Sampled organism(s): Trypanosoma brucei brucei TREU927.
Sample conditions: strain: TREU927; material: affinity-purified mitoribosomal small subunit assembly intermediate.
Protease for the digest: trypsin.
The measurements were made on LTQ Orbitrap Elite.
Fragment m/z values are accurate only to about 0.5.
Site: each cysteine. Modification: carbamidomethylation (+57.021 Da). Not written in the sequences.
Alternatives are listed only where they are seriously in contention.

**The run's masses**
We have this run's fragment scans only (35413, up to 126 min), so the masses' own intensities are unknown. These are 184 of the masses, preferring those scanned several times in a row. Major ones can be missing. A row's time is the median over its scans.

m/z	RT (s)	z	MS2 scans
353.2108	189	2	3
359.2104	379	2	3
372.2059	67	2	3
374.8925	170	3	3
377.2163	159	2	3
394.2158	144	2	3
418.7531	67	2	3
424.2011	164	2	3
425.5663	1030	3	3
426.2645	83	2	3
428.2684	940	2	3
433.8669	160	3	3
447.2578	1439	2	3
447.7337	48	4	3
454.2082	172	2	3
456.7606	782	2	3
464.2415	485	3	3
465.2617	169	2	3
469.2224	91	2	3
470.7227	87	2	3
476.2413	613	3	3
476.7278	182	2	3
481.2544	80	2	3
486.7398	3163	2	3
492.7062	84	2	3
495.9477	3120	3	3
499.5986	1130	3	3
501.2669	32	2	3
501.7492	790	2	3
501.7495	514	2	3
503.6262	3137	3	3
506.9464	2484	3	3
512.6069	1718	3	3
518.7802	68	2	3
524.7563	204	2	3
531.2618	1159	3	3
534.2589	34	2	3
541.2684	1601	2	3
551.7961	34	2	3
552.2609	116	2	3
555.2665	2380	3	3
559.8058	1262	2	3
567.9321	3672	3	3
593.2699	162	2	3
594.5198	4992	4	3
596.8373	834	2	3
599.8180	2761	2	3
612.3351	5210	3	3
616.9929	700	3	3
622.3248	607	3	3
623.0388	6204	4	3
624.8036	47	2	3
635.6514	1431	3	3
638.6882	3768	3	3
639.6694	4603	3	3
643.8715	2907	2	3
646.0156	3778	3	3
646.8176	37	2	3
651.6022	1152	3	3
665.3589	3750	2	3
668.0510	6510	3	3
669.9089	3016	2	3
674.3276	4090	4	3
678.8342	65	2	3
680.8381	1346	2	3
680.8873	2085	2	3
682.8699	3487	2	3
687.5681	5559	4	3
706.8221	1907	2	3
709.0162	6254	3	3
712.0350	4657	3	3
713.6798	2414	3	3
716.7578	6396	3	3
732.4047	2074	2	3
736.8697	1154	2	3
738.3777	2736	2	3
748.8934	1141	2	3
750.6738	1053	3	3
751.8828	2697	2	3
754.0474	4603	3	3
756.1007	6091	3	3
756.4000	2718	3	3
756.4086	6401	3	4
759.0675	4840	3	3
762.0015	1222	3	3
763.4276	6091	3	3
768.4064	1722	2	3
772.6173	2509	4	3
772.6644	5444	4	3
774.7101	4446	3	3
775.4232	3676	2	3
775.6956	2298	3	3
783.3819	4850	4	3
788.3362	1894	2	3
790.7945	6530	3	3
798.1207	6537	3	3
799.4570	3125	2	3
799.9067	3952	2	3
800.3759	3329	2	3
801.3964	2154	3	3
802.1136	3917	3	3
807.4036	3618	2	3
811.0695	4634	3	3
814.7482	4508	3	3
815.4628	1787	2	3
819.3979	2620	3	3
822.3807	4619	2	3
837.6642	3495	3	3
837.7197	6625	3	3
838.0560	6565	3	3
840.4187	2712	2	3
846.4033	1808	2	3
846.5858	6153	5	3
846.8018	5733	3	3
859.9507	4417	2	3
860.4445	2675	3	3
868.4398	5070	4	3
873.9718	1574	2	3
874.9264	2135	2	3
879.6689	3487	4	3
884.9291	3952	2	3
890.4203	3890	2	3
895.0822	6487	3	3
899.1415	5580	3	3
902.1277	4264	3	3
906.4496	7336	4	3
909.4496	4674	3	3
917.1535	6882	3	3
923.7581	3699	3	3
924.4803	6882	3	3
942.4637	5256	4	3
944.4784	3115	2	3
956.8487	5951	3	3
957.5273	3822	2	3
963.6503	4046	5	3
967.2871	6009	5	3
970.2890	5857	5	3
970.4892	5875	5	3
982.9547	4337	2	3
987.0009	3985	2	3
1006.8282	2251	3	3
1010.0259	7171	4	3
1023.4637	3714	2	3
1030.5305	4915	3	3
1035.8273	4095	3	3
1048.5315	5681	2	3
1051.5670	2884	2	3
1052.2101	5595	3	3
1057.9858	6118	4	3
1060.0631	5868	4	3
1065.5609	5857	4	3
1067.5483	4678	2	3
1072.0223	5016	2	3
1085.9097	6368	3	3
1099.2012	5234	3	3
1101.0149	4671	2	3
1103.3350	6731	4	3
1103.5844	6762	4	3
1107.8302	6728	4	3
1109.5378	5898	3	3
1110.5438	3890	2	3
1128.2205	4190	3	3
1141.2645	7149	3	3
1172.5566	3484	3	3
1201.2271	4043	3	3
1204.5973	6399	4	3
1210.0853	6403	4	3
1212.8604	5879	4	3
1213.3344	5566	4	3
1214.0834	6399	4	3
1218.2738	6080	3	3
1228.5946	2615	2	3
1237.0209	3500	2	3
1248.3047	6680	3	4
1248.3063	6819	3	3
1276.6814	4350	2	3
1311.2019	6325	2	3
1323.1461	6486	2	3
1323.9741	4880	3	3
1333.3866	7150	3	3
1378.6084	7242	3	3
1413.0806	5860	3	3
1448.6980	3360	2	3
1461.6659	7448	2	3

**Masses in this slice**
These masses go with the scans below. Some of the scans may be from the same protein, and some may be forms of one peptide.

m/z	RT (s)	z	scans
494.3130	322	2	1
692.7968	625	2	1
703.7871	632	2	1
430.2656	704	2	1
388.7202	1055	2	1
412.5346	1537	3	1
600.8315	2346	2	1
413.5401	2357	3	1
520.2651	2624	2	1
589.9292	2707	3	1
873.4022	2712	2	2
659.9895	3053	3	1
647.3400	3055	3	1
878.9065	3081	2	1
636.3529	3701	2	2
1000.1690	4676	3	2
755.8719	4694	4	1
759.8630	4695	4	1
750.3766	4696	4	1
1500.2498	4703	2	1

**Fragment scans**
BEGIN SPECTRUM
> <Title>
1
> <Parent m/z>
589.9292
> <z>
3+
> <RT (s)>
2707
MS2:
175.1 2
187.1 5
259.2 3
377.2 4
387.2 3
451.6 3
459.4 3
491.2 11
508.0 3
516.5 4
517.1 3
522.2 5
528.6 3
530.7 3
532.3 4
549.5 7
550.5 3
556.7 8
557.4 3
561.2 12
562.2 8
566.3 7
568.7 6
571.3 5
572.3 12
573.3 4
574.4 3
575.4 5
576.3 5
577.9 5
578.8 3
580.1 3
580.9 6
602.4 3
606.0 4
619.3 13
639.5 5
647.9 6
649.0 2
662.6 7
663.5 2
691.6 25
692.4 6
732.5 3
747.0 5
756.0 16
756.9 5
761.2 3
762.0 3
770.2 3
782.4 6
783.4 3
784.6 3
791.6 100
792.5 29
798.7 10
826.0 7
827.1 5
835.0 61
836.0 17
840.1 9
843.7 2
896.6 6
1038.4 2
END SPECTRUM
Candidates, best first:
1. VSAESYVDYLQNSDR, carrying a sodium ion in place of a proton (+21.982 Da) at an undetermined site	90%
Assignments: {"y13^2": 791.6, "y14^2": 835.0, "y11^2": 691.6, "y12^2": 756.0, "y5": 619.3, "y4": 491.2, "y10^2": 647.9, "b2": 187.1, "y3": 377.2, "y6": 732.5, "b4": 387.2, "y1": 175.1}

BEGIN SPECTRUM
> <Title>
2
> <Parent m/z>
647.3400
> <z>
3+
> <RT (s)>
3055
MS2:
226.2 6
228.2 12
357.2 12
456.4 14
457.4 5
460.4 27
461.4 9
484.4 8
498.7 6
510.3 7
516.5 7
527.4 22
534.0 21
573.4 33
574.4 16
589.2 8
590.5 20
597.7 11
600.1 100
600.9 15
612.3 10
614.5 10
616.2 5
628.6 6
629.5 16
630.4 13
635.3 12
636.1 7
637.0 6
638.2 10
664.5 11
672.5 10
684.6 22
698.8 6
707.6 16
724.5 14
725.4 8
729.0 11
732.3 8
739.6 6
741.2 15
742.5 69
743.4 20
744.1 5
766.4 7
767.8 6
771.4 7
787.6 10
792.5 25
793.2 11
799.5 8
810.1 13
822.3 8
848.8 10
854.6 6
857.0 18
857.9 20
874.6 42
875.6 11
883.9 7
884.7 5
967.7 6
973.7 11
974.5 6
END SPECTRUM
Candidates, best first:
1. NLEVASQPQVSDVLDVAR	99%
Assignments: {"y11^2": 600.1, "b7": 742.5, "y8": 874.6, "y5": 573.4, "y4": 460.4, "y15^2": 792.5, "b13^2": 684.6, "b5": 527.4, "b10^2": 534.0, "b7+i": 743.4, "y16^2": 857.0, "y13^2": 707.6, "y5+i": 574.4, "b14^2": 741.2, "b7-18": 724.5, "b4": 456.4, "b3": 357.2, "b2 or y2-18": 228.2, "y8+i": 875.6, "y9": 973.7, "y6": 672.5, "b6": 614.5, "y7": 787.6, "y4+i": 461.4, "b9^2": 484.4, "b5-17": 510.3, "y9+i": 974.5, "b9": 967.7, "b4+i": 457.4}

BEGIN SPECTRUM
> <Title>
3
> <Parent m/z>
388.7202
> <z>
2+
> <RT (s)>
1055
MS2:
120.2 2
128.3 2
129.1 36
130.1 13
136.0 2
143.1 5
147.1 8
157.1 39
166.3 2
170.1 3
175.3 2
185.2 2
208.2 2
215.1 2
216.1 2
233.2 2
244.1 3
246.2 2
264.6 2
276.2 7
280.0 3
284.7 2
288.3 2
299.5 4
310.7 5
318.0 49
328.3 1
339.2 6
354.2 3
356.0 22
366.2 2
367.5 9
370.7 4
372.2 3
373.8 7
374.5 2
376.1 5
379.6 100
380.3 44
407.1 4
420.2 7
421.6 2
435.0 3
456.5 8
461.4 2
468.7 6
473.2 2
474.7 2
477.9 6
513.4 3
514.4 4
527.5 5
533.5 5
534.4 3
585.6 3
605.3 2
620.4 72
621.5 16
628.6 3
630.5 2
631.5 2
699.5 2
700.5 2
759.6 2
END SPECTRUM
Candidates, best first: no peptide assigned

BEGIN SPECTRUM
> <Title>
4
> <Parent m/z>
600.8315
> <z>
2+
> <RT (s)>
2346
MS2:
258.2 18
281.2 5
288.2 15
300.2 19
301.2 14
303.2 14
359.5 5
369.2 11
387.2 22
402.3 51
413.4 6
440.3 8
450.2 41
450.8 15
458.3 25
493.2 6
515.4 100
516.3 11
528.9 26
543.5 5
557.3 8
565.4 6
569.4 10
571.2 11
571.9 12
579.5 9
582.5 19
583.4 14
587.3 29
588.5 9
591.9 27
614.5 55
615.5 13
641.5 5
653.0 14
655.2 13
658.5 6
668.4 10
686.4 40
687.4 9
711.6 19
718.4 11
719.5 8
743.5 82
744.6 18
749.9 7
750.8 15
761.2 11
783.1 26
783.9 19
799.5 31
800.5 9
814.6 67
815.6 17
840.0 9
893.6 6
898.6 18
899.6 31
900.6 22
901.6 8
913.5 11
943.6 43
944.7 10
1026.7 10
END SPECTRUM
Candidates, best first:
1. SGIEAEVINLR	99%
Assignments: {"y4": 515.4, "y6": 743.5, "y7": 814.6, "y5": 614.5, "y3": 402.3, "y8": 943.6, "b7": 686.4, "b8": 799.5, "b6": 587.3, "p-18^2": 591.9, "y9^2": 528.9, "b5": 458.3, "b4": 387.2, "y6+i": 744.6, "b3": 258.2, "y7+i": 815.6, "y2": 288.2, "y5+i": 615.5, "y4+i": 516.3, "b9": 913.5, "b4-18": 369.2, "b7-18": 668.4, "b10": 1026.7, "y8+i": 944.7, "b6-18": 569.4, "b7+i": 687.4, "b6+i": 588.5, "b8+i": 800.5, "b5-18": 440.3, "y10^2": 557.3, "a7": 658.5}

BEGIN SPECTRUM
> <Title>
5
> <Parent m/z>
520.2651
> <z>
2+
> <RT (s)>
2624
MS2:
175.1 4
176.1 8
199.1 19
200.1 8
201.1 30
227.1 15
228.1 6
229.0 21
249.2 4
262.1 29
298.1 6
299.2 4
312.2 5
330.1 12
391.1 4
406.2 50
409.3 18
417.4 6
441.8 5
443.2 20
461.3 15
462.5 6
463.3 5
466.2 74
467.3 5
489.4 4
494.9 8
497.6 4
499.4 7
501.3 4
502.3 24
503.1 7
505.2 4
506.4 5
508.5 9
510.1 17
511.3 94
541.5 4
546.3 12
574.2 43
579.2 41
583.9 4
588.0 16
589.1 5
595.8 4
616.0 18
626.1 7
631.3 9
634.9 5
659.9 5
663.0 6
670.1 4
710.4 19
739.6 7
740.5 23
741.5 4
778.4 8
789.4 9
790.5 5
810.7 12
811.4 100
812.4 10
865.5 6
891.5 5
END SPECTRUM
Candidates, best first:
1. DITMIGFSR	99%
Assignments: {"y7": 811.4, "p-18^2": 511.3, "y4": 466.2, "y7^2": 406.2, "b5": 574.2, "y5": 579.2, "a2": 201.1, "y2": 262.1, "b2": 229.0, "b4-18": 443.2, "y6": 710.4, "y3": 409.3, "b4": 461.3, "b3": 330.1, "a5": 546.3, "y7+i": 812.4, "b6": 631.3, "b7": 778.4, "b4+i": 462.5, "y4+i": 467.3, "b3-18": 312.2, "y3-18": 391.1, "y1": 175.1}

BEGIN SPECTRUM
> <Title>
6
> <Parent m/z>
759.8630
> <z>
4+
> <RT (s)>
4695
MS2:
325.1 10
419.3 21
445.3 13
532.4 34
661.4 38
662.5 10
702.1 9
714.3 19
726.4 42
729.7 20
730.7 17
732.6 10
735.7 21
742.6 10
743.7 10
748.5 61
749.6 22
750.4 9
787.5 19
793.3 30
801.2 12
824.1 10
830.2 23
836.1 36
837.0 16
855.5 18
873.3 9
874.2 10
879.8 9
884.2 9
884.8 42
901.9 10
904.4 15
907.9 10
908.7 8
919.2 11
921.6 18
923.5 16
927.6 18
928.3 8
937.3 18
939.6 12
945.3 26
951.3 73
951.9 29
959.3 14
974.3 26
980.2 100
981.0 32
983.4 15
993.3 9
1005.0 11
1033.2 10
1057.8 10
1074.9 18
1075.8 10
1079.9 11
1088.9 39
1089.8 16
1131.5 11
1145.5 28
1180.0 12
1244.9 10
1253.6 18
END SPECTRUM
Candidates, best first: no peptide assigned

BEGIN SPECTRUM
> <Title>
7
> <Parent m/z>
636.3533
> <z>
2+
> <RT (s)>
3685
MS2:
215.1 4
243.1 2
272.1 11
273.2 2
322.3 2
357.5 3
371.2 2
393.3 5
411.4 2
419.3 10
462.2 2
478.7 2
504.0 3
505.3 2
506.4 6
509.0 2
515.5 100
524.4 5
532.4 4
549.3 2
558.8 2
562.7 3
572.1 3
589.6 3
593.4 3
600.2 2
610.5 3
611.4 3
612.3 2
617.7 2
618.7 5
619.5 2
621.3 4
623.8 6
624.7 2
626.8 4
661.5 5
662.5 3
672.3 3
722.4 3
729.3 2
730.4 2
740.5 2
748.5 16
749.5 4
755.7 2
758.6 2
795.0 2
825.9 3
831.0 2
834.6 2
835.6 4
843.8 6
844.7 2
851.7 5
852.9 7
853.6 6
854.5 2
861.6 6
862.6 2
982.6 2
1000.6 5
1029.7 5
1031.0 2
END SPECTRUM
Candidates, best first:
1. ELPALSEIFPR	99%
Assignments: {"y9^2": 515.5, "y6": 748.5, "y2": 272.1, "y3": 419.3, "y7": 861.6, "b5-18": 506.4, "b8": 853.6, "y9": 1029.7, "b4-18": 393.3, "y5": 661.5, "b9": 1000.6, "b5": 524.4, "b8-18": 835.6, "y6+i": 749.5, "a2": 215.1, "y4": 532.4, "b7-18": 722.4, "b6-18": 593.4, "b6": 611.4, "y7+i": 862.6, "b4": 411.4, "b8+i": 854.5, "b9-18": 982.6, "b7": 740.5}

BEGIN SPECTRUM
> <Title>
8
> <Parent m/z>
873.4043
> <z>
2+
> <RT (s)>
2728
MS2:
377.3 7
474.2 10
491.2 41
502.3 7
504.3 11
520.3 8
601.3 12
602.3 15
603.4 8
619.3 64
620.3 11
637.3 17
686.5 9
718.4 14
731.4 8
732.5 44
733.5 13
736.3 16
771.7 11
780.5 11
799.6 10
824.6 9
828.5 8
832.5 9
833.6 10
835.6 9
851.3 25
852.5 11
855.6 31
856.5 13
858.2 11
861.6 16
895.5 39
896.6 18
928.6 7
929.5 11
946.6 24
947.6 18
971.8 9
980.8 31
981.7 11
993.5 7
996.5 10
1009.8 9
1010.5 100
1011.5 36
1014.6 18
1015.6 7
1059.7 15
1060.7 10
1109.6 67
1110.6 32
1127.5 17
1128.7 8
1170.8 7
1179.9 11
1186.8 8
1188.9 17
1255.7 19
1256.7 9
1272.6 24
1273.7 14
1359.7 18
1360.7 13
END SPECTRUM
Relative to scan 1, this peptide measures about 21.97 Da lighter. Recurring here: that scan's y3, y4, y5 and y6. Shifted by that mass, divided by the ion's charge: scan 1's y13^2 to 780.5.
Candidates, best first:
1. VSAESYVDYLQNSDR	99%
Assignments: {"y8": 1010.5, "y9": 1109.6, "y5": 619.3, "y6": 732.5, "y4": 491.2, "y7": 895.5, "y8+i": 1011.5, "y9+i": 1110.6, "y10": 1272.6, "b11": 1255.7, "y11": 1359.7, "y7+i": 896.6, "b9": 1014.6, "b6": 637.3, "b10": 1127.5, "b7": 736.3, "y5-17": 602.3, "b7-18": 718.4, "y10+i": 1273.7, "y11+i": 1360.7, "y6+i": 733.5, "y5-18": 601.3, "y13^2": 780.5, "y5+i": 620.3, "b9-18": 996.5, "b5 or y4-17": 474.2, "b11+i": 1256.7, "y5-17+i": 603.4, "b10+i": 1128.7, "y3": 377.3, "y8-17": 993.5, "b9+i": 1015.6}

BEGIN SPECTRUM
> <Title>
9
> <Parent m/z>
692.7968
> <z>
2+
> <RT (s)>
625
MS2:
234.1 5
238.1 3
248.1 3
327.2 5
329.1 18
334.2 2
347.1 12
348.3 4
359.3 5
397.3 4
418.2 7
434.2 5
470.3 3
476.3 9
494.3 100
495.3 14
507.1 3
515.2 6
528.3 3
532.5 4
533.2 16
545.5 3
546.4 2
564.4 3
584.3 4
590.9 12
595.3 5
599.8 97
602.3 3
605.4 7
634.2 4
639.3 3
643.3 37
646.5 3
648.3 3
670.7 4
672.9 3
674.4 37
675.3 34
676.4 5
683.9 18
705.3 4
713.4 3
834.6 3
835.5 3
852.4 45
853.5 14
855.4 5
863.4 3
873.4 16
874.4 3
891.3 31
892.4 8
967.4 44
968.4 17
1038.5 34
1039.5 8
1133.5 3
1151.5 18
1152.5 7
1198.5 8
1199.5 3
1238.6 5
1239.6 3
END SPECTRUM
Candidates, best first:
1. VSCADCPTPYSK	99%
Assignments: {"y4": 494.3, "y10^2": 599.8, "y7": 852.4, "y8": 967.4, "y11^2": 643.3, "y9": 1038.5, "b8": 891.3, "b10": 1151.5, "b3-18": 329.1, "p-18^2": 683.9, "y8+i": 968.4, "b8-18": 873.4, "b5": 533.2, "y7+i": 853.5, "y4+i": 495.3, "b3": 347.1, "y10-18^2": 590.9, "y4-18": 476.3, "y9+i": 1039.5, "y10": 1198.5, "b8+i": 892.4, "b10+i": 1152.5, "b4": 418.2, "b5-18": 515.2, "b11": 1238.6, "y2": 234.1, "y5": 595.3, "y3": 397.3, "a8": 863.4, "b10-18": 1133.5, "b11+i": 1239.6, "y10+i": 1199.5, "b8-18+i": 874.4}

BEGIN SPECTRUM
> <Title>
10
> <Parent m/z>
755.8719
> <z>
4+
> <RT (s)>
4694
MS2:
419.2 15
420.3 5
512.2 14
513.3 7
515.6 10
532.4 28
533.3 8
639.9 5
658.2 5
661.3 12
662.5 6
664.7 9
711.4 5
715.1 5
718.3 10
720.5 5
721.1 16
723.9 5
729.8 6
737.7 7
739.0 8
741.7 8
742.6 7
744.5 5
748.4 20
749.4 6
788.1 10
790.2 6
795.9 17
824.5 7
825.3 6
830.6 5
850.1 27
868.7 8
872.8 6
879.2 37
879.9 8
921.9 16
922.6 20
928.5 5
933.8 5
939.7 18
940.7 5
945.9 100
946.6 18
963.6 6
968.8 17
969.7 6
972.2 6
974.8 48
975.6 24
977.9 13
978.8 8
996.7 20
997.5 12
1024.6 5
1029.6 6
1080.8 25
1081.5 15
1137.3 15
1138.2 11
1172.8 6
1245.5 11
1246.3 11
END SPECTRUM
Compared with scan 7, this peptide measures about 1748.77 Da heavier. The peaks in common include that scan's y3, y4, y5, y6 and y9.
Candidates, best first:
1. VSAESYVDYLQNSDRELPALSEIFPR and a sodium ion in place of a proton (+21.982 Da), position not fixed by the fragments	90%
Assignments: {"y24^3": 945.9, "y25^3": 974.8, "y22^3": 879.2, "y4": 532.4, "y21^3": 850.1, "b19^2": 1080.8, "y6": 748.4, "b17^2": 996.7, "b16^2 or y24-18^3": 939.7, "y23^3": 921.9, "y3": 419.2, "b20^2": 1137.3, "y5": 661.3, "b22^2": 1245.5, "b7-18": 718.3, "y4+i": 533.3, "y5+i": 662.5, "y6+i": 749.4, "y9": 1029.6, "y3+i": 420.3}

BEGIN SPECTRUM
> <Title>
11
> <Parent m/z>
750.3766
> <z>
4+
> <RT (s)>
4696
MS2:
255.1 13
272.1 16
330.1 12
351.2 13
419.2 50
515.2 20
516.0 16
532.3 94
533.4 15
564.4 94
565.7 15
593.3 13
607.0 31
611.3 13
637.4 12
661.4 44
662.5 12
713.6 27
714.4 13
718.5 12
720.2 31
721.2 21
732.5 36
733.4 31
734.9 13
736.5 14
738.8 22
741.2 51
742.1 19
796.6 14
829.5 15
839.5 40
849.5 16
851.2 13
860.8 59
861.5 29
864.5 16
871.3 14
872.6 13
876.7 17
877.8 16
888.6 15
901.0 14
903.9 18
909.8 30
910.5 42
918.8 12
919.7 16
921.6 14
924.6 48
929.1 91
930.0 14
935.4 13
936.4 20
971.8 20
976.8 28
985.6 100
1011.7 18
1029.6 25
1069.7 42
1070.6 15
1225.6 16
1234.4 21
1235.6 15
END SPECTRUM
Relative to scan 10, this peptide measures about 21.98 Da lighter. Shared peaks include that scan's y3, y4, y5 and y9. Moved by the same mass, divided by the ion's charge: that scan's b17^2 to 985.6, b19^2 to 1069.7, b22^2 to 1234.4.
Candidates, best first:
1. VSAESYVDYLQNSDRELPALSEIFPR	99%
Assignments: {"b17^2": 985.6, "b10^2": 564.4, "y4": 532.3, "b16^2": 929.1, "y3": 419.2, "y5": 661.4, "b19^2": 1069.7, "y7": 861.5, "y9": 1029.6, "b22^2": 1234.4, "y16^2": 936.4, "b15^2": 864.5, "y2": 272.1, "y4+i": 533.4, "b8": 851.2, "y15^2": 872.6, "b6": 637.4, "y5+i": 662.5}

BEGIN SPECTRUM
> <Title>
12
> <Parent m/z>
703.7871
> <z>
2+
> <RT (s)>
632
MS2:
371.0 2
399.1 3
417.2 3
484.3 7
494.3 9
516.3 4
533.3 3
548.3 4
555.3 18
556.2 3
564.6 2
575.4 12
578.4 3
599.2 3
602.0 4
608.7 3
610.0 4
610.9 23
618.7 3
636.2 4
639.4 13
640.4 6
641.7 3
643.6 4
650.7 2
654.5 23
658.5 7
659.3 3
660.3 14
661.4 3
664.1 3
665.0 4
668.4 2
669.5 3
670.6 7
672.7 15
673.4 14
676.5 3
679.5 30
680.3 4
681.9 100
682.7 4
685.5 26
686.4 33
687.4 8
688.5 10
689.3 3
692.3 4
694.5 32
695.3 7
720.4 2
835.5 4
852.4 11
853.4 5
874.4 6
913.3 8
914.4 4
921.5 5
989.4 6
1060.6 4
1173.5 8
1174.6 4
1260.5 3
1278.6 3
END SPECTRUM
Against scan 9, the neutral mass is about 21.98 Da heavier. The peaks in common include that scan's y4 and y7. Moved by the same mass: that scan's b5 to 555.3, b8 to 913.3, b10 to 1173.5, b11 to 1260.5, y8 to 989.4.
Candidates, best first:
1. VSCADCPTPYSK and a sodium ion in place of a proton (+21.982 Da), position not fixed by the fragments	90%
Assignments: {"p-18^2": 694.5, "y11^2": 654.5, "y10^2": 610.9, "b5": 555.3, "y7": 852.4, "y4": 494.3, "b8": 913.3, "b10": 1173.5, "y8": 989.4, "y7+i": 853.4, "y9": 1060.6, "b10+i": 1174.6, "b8+i": 914.4, "y6": 692.3, "b5+i": 556.2, "b11": 1260.5}

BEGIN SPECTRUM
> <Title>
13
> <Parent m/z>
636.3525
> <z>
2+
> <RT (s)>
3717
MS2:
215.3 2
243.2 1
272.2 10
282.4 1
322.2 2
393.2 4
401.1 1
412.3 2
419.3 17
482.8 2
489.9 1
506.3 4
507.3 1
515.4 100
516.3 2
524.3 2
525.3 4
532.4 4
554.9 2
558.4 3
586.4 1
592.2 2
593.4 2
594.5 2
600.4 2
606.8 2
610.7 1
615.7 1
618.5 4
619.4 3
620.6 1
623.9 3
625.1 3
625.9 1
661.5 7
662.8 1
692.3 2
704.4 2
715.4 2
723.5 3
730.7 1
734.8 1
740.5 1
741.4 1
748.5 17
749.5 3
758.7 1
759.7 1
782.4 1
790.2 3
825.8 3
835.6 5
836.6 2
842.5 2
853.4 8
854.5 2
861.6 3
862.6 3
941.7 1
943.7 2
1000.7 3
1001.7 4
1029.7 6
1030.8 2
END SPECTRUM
The same precursor as scan 7. Shared peaks include that scan's b9, y2, y3, y4, y5, y6, y7 and y9.
Candidates, best first:
1. ELPALSEIFPR	99%
Assignments: {"y9^2 or y4-17": 515.4, "y6": 748.5, "y3": 419.3, "y2": 272.2, "b8": 853.4, "y5": 661.5, "y9": 1029.7, "b8-18": 835.6, "b4-18": 393.2, "y4": 532.4, "y7": 861.6, "b7-17": 723.5, "b9": 1000.7, "y6+i": 749.5, "b5": 524.3, "b8+i": 854.5, "b3-18": 322.2, "b6-18": 593.4, "y9+i": 1030.8, "b8-18+i": 836.6}

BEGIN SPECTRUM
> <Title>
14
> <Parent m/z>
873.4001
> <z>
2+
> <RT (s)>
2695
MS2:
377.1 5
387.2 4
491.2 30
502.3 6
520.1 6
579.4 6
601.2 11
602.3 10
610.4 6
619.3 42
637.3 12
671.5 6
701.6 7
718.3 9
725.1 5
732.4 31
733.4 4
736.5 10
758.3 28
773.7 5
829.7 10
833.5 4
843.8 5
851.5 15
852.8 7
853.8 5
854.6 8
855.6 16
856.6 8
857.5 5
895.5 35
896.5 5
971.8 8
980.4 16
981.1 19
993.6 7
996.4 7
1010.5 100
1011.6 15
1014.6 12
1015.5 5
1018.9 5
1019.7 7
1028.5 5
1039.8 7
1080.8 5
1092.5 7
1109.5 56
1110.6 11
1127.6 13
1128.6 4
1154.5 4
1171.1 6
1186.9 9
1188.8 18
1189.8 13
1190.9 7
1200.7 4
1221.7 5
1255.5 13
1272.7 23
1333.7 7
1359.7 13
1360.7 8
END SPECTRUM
Same precursor as scan 8. Recurring here: that scan's y3, y4, y6, y7, y8, y9, y10 and y11.
Candidates, best first:
1. VSAESYVDYLQNSDR	99%
Assignments: {"y8": 1010.5, "y9": 1109.5, "y5 or b6-18": 619.3, "y7": 895.5, "y6": 732.4, "y4": 491.2, "y10": 1272.7, "y8+i": 1011.6, "b8": 851.5, "b11 or y10-17": 1255.5, "b10": 1127.6, "y11": 1359.7, "b9": 1014.6, "b6": 637.3, "y9+i": 1110.6, "y5-18": 601.2, "b7": 736.5, "b7-18": 718.3, "y11+i": 1360.7, "y9-17": 1092.5, "b9-18": 996.4, "y8-17": 993.6, "y7+i": 896.5, "y3": 377.1, "b9+i": 1015.5, "b10+i": 1128.6, "b4": 387.2, "y6+i": 733.4, "b8-18": 833.5}

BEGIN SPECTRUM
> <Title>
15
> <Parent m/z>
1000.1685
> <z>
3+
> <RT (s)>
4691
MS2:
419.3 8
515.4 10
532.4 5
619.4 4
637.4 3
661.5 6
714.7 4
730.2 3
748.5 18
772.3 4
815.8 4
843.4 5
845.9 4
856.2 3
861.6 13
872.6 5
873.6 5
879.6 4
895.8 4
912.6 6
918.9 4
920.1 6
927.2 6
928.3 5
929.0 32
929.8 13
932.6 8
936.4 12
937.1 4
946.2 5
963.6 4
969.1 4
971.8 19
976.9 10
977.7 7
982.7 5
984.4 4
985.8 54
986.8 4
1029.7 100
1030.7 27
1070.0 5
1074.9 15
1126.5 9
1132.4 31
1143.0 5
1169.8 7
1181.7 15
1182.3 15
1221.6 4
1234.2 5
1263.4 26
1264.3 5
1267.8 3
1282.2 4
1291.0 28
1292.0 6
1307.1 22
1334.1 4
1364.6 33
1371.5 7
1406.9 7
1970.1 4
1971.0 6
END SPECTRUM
Same neutral mass as scan 11, in a different charge state and at about the same time. Recurring here: that scan's b22^2, y3, y4, y5, y7, y9, y15^2 and y16^2.
Candidates, best first:
1. VSAESYVDYLQNSDRELPALSEIFPR	99%
Assignments: {"y9": 1029.7, "b17^2": 985.8, "b24^2": 1364.6, "b16^2": 929.0, "y19^2": 1132.4, "b23^2": 1291.0, "y9+i": 1030.7, "y21^2": 1263.4, "y22^2": 1307.1, "y6": 748.5, "y18^2": 1074.9, "y20^2": 1181.7, "y7": 861.6, "y16^2": 936.4, "b17-18^2 or b17-17^2": 976.9, "b20^2": 1126.5, "y3": 419.3, "y8": 932.6, "y23^2": 1371.5, "b21^2": 1169.8, "y24^2": 1406.9, "y5": 661.5, "b17+i": 1971.0, "b16-18^2": 920.1, "y15^2": 872.6, "b22^2": 1234.2, "y4": 532.4, "y14^2": 815.8, "b17": 1970.1, "y12^2": 714.7, "b6-18": 619.4, "y13^2": 772.3, "b6": 637.4}

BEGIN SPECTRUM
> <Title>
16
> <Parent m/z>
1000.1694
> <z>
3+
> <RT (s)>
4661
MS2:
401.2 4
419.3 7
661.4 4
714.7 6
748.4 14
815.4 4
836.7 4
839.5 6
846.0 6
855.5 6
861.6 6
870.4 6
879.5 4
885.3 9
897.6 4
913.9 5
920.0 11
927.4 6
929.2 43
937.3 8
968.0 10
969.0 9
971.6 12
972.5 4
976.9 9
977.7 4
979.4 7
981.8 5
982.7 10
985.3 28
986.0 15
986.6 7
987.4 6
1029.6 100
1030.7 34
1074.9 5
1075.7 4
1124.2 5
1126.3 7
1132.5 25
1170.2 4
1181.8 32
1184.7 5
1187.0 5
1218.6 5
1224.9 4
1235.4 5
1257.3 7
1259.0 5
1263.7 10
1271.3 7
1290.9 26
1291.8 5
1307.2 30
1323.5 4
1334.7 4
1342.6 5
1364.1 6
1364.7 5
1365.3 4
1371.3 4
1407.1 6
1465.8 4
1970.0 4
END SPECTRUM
The same precursor as scan 15. The peaks in common include scan 15's y6, y7, y9, y14^2, y18^2, y19^2, y20^2 and y23^2.
Candidates, best first:
1. VSAESYVDYLQNSDRELPALSEIFPR	90%
Assignments: {"y9": 1029.6, "b16^2": 929.2, "y9+i": 1030.7, "y20^2": 1181.8, "b17^2": 985.3, "b23^2": 1290.9, "y19^2": 1132.5, "y6": 748.4, "b16-18^2": 920.0, "b17-18^2 or b17-17^2": 976.9, "y3": 419.3, "b20^2": 1126.3, "b15-18^2": 855.5, "y7": 861.6, "y18^2": 1074.9, "y3-18": 401.2, "y5": 661.4, "y14^2": 815.4, "y23^2": 1371.3, "b17": 1970.0}

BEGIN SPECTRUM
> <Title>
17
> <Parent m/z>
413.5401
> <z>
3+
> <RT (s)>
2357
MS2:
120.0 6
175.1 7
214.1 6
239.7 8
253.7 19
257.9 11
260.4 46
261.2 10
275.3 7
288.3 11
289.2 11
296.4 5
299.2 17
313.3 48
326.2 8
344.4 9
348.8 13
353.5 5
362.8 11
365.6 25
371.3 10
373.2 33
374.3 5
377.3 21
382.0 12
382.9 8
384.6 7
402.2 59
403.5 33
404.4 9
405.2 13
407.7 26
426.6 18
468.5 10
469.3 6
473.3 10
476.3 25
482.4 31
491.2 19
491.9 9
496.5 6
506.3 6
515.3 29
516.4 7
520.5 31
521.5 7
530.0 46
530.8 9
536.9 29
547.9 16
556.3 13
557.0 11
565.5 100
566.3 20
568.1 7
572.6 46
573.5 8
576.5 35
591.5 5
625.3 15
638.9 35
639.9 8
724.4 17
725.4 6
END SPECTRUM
Compared with scan 4, this peptide measures about 37.95 Da heavier. The peaks in common include scan 4's y2, y3 and y4. Shifted by that mass, divided by the ion's charge: scan 4's b6 to 625.3, b7 to 724.4, y9^2 to 547.9, y10^2 to 576.5.
Candidates, best first:
1. SGIEAEVINLR + a calcium ion in place of two protons (+37.947 Da) (site open)	90%
Assignments: {"y3": 402.2, "b6^2": 313.3, "y10^2": 576.5, "y4": 515.3, "b9^2": 476.3, "y8^2": 491.2, "b7": 724.4, "y9^2": 547.9, "b6": 625.3, "b7^2": 362.8, "y2": 288.3, "b5-18^2": 239.7, "y4+i": 516.4, "y1": 175.1, "b7+i": 725.4}

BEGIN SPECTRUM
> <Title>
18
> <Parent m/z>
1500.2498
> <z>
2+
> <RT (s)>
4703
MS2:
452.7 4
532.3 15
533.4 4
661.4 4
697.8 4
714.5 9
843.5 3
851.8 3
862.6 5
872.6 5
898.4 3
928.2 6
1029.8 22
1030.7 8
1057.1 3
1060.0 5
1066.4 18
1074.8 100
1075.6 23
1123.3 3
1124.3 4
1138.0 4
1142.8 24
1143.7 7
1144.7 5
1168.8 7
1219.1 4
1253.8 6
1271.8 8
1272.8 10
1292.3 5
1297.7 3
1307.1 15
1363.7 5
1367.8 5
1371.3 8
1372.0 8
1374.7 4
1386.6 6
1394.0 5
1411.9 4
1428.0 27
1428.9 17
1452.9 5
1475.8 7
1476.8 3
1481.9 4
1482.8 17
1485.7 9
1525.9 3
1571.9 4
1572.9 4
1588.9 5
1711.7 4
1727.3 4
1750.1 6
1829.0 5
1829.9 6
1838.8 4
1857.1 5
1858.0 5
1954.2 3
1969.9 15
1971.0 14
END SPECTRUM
Candidates, best first:
1. VSAESYVDYLQNSDRELPALSEIFPR isolated at M+1	85%
Assignments: {"y18^2": 1074.8, "y12": 1428.0, "y10": 1142.8, "y9": 1029.8, "y12+i": 1428.9, "b17": 1969.9, "y4": 532.3, "y22^2": 1307.1, "b17+i": 1971.0, "y9+i": 1030.7, "y23^2": 1371.3, "y11": 1271.8, "y10+i": 1143.7, "y11-18": 1253.8, "a16": 1829.0, "y15^2": 872.6, "b16+i": 1858.0, "b16": 1857.1, "y4+i": 533.4, "b14+i": 1572.9, "b14": 1571.9, "b16-18": 1838.8, "y5": 661.4, "y7-18": 843.5, "y13-17": 1525.9}

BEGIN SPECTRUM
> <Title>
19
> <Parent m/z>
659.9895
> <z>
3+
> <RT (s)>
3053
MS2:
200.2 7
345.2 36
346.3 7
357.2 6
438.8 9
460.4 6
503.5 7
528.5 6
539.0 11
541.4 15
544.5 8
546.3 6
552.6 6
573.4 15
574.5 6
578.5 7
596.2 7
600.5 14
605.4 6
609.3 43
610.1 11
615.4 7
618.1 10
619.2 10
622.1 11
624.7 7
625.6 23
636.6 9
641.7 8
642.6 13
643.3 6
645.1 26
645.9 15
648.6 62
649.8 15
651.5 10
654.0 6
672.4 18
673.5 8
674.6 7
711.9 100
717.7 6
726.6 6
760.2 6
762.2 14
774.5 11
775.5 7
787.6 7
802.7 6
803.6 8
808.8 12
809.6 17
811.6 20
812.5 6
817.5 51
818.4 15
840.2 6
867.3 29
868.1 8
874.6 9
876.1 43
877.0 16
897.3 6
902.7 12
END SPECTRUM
Candidates, best first: no confident match

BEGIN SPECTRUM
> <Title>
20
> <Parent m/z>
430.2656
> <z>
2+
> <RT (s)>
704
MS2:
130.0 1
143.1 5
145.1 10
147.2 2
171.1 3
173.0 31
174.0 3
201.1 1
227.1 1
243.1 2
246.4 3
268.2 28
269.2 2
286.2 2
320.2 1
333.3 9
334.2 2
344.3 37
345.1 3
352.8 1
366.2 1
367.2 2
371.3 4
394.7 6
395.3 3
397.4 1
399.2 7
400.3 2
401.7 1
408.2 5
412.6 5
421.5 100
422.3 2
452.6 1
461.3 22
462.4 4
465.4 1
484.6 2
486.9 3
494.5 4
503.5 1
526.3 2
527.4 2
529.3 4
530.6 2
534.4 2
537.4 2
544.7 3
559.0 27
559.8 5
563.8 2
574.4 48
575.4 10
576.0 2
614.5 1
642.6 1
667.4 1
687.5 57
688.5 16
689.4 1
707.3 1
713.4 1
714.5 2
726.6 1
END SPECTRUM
Candidates, best first:
1. ATIIQSVK	99%
Assignments: {"p-18^2": 421.5, "y6": 687.5, "y5": 574.4, "y6^2": 344.3, "b2": 173.0, "b3-18": 268.2, "y4": 461.3, "y6+i": 688.5, "y5+i": 575.4, "a2": 145.1, "y3": 333.3, "b4": 399.2, "a4": 371.3, "y4+i": 462.4, "b5": 527.4, "y1": 147.2, "b4+i": 400.3}

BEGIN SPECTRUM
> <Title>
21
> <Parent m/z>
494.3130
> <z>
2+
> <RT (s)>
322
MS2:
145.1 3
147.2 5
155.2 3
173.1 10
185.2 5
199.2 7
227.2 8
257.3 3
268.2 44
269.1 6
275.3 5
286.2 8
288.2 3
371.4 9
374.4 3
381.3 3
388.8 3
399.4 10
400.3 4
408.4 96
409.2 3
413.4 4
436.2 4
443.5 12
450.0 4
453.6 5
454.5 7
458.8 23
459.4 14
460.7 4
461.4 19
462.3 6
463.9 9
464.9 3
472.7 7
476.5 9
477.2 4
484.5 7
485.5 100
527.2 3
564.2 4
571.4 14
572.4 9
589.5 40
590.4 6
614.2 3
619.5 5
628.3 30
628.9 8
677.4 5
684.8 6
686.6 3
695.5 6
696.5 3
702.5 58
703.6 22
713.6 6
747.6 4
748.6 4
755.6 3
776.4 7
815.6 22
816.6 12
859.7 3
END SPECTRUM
Against scan 20, this peptide measures about 128.09 Da heavier. The peaks in common include scan 20's b2, b4 and y1. Moved by the same mass, divided by the ion's charge: scan 20's y3 to 461.4 (y4 here), y4 to 589.5 (y5 here), y5 to 702.5 (y6 here), y6 to 815.6 (y7 here), y6^2 to 408.4 (y7^2 here).
Candidates, best first:
1. ATIIQSVKK	99%
Assignments: {"p-18^2": 485.5, "y7^2": 408.4, "y6": 702.5, "b3-18": 268.2, "y5": 589.5, "y8^2": 458.8, "y7": 815.6, "y6+i": 703.6, "y4": 461.4, "y5-18": 571.4, "y7+i": 816.6, "b2": 173.1, "b4": 399.4, "b3": 286.2, "y5+i": 590.4, "y4+i": 462.3, "b7-18": 695.5, "b7": 713.6, "y1": 147.2, "y2": 275.3, "b4+i": 400.3, "y2-18": 257.3, "a2": 145.1, "y3": 374.4, "b2-18": 155.2, "b4-18": 381.3}

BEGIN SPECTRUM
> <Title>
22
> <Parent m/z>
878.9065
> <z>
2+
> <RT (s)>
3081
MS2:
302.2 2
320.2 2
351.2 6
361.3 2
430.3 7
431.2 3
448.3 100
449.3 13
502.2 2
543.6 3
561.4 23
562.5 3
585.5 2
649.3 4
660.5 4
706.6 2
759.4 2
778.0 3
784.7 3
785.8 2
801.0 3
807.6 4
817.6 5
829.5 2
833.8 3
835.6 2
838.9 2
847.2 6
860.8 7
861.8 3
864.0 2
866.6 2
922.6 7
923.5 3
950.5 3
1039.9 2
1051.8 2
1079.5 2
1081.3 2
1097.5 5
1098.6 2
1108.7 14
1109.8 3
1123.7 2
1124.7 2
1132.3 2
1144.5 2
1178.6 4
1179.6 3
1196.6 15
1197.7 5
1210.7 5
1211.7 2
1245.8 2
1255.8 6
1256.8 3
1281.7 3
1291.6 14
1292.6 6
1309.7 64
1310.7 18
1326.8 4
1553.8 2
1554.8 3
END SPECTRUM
Candidates, best first:
1. VSDEAM(ox)GEDFVIPFGK	99%
Assignments: {"y4": 448.3, "b12": 1309.7, "y5": 561.4, "b12+i": 1310.7, "b11": 1196.6, "y10": 1108.7, "b12-18": 1291.6, "y4+i": 449.3, "y4-18": 430.3, "y8": 922.6, "b12-18+i": 1292.6, "y3": 351.2, "y11": 1255.8, "b10": 1097.5, "b11+i": 1197.7, "y12": 1326.8, "y7": 807.6, "b11-18": 1178.6, "b6": 649.3, "y6": 660.5, "y11+i": 1256.8, "y5+i": 562.5, "y8+i": 923.5, "b9": 950.5, "a12": 1281.7, "b11-18+i": 1179.6, "y10+i": 1109.8, "b3": 302.2, "b10-18": 1079.5, "b8": 835.6, "y15^2": 829.5, "b5": 502.2, "b10+i": 1098.6}

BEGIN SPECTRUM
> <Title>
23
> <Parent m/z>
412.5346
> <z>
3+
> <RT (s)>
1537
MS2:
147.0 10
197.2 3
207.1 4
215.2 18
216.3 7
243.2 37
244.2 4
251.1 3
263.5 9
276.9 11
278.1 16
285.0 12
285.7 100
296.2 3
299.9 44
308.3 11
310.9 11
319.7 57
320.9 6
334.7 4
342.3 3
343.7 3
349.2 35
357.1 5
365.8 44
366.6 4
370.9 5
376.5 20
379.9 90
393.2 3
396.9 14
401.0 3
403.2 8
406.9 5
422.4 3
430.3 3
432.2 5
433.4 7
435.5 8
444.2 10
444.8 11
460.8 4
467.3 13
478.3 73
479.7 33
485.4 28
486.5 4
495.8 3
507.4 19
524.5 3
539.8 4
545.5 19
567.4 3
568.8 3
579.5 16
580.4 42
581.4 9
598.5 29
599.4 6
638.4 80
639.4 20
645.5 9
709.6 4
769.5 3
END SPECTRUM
Candidates, best first:
1. FHSLLCEAMK	99%
Assignments: {"b6^2": 379.9, "y5": 638.4, "y4": 478.3, "y5^2": 319.7, "b5^2": 299.9, "b4^2": 243.2, "y3": 349.2, "b8^2": 479.7, "b5": 598.5, "b4": 485.4, "y5+i": 639.4, "y6^2": 376.5, "b9^2": 545.5, "y2": 278.1, "b4-18 or y8-18^2": 467.3, "b2": 285.0, "y5-18^2": 310.9, "y1": 147.0, "b7^2": 444.2, "b5+i": 599.4, "b4+i": 486.5}

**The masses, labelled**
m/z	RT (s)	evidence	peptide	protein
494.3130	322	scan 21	ATIIQSVKK	Tb03.30P12.440
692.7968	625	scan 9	VSCADCPTPYSK	Tb03.30P12.440
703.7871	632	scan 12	VSCADCPTPYSK with a sodium ion in place of a proton (+21.982 Da); the site is not settled	Tb03.30P12.440
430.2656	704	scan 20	ATIIQSVK	Tb03.30P12.440
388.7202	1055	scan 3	unlabelled	-
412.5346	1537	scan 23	FHSLLCEAMK	H2F2
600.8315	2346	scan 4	SGIEAEVINLR	Tb03.30P12.440
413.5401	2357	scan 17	SGIEAEVINLR + a calcium ion in place of two protons (+37.947 Da) (site open)	Tb03.30P12.440
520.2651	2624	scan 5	DITMIGFSR	Tb03.30P12.440
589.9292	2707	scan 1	VSAESYVDYLQNSDR, carrying a sodium ion in place of a proton (+21.982 Da) at an undetermined site	H2F2
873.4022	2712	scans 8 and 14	VSAESYVDYLQNSDR	H2F2
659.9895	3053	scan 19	unlabelled	-
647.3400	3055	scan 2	NLEVASQPQVSDVLDVAR	Tb03.30P12.440
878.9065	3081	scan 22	VSDEAM(ox)GEDFVIPFGK	Tb03.30P12.440
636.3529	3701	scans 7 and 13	ELPALSEIFPR	H2F2
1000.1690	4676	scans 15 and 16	VSAESYVDYLQNSDRELPALSEIFPR	H2F2
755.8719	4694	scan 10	VSAESYVDYLQNSDRELPALSEIFPR with a sodium ion in place of a proton (+21.982 Da) (unlocalised)	H2F2
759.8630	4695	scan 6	unlabelled	-
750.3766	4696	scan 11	VSAESYVDYLQNSDRELPALSEIFPR	H2F2
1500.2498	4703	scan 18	VSAESYVDYLQNSDRELPALSEIFPR isolated at M+1	H2F2

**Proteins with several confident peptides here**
- Scans 1, 7, 8, 10, 11, 13, 14, 15, 16, 18 and 23: 4 peptides of REH2-associated factor 2 (H2F2, Q584U2). These scans cover residues 14-39 and 50-59 of its 267 residues.
- Scans 2, 4, 5, 9, 12, 17, 20, 21 and 22: 7 peptides of Pyruvate dehydrogenase E1 component subunit beta (Tb03.30P12.440, Q57ZD2). These scans cover residues 202-217, 226-234, 249-259, 267-275 and 315-344 of its 348 residues.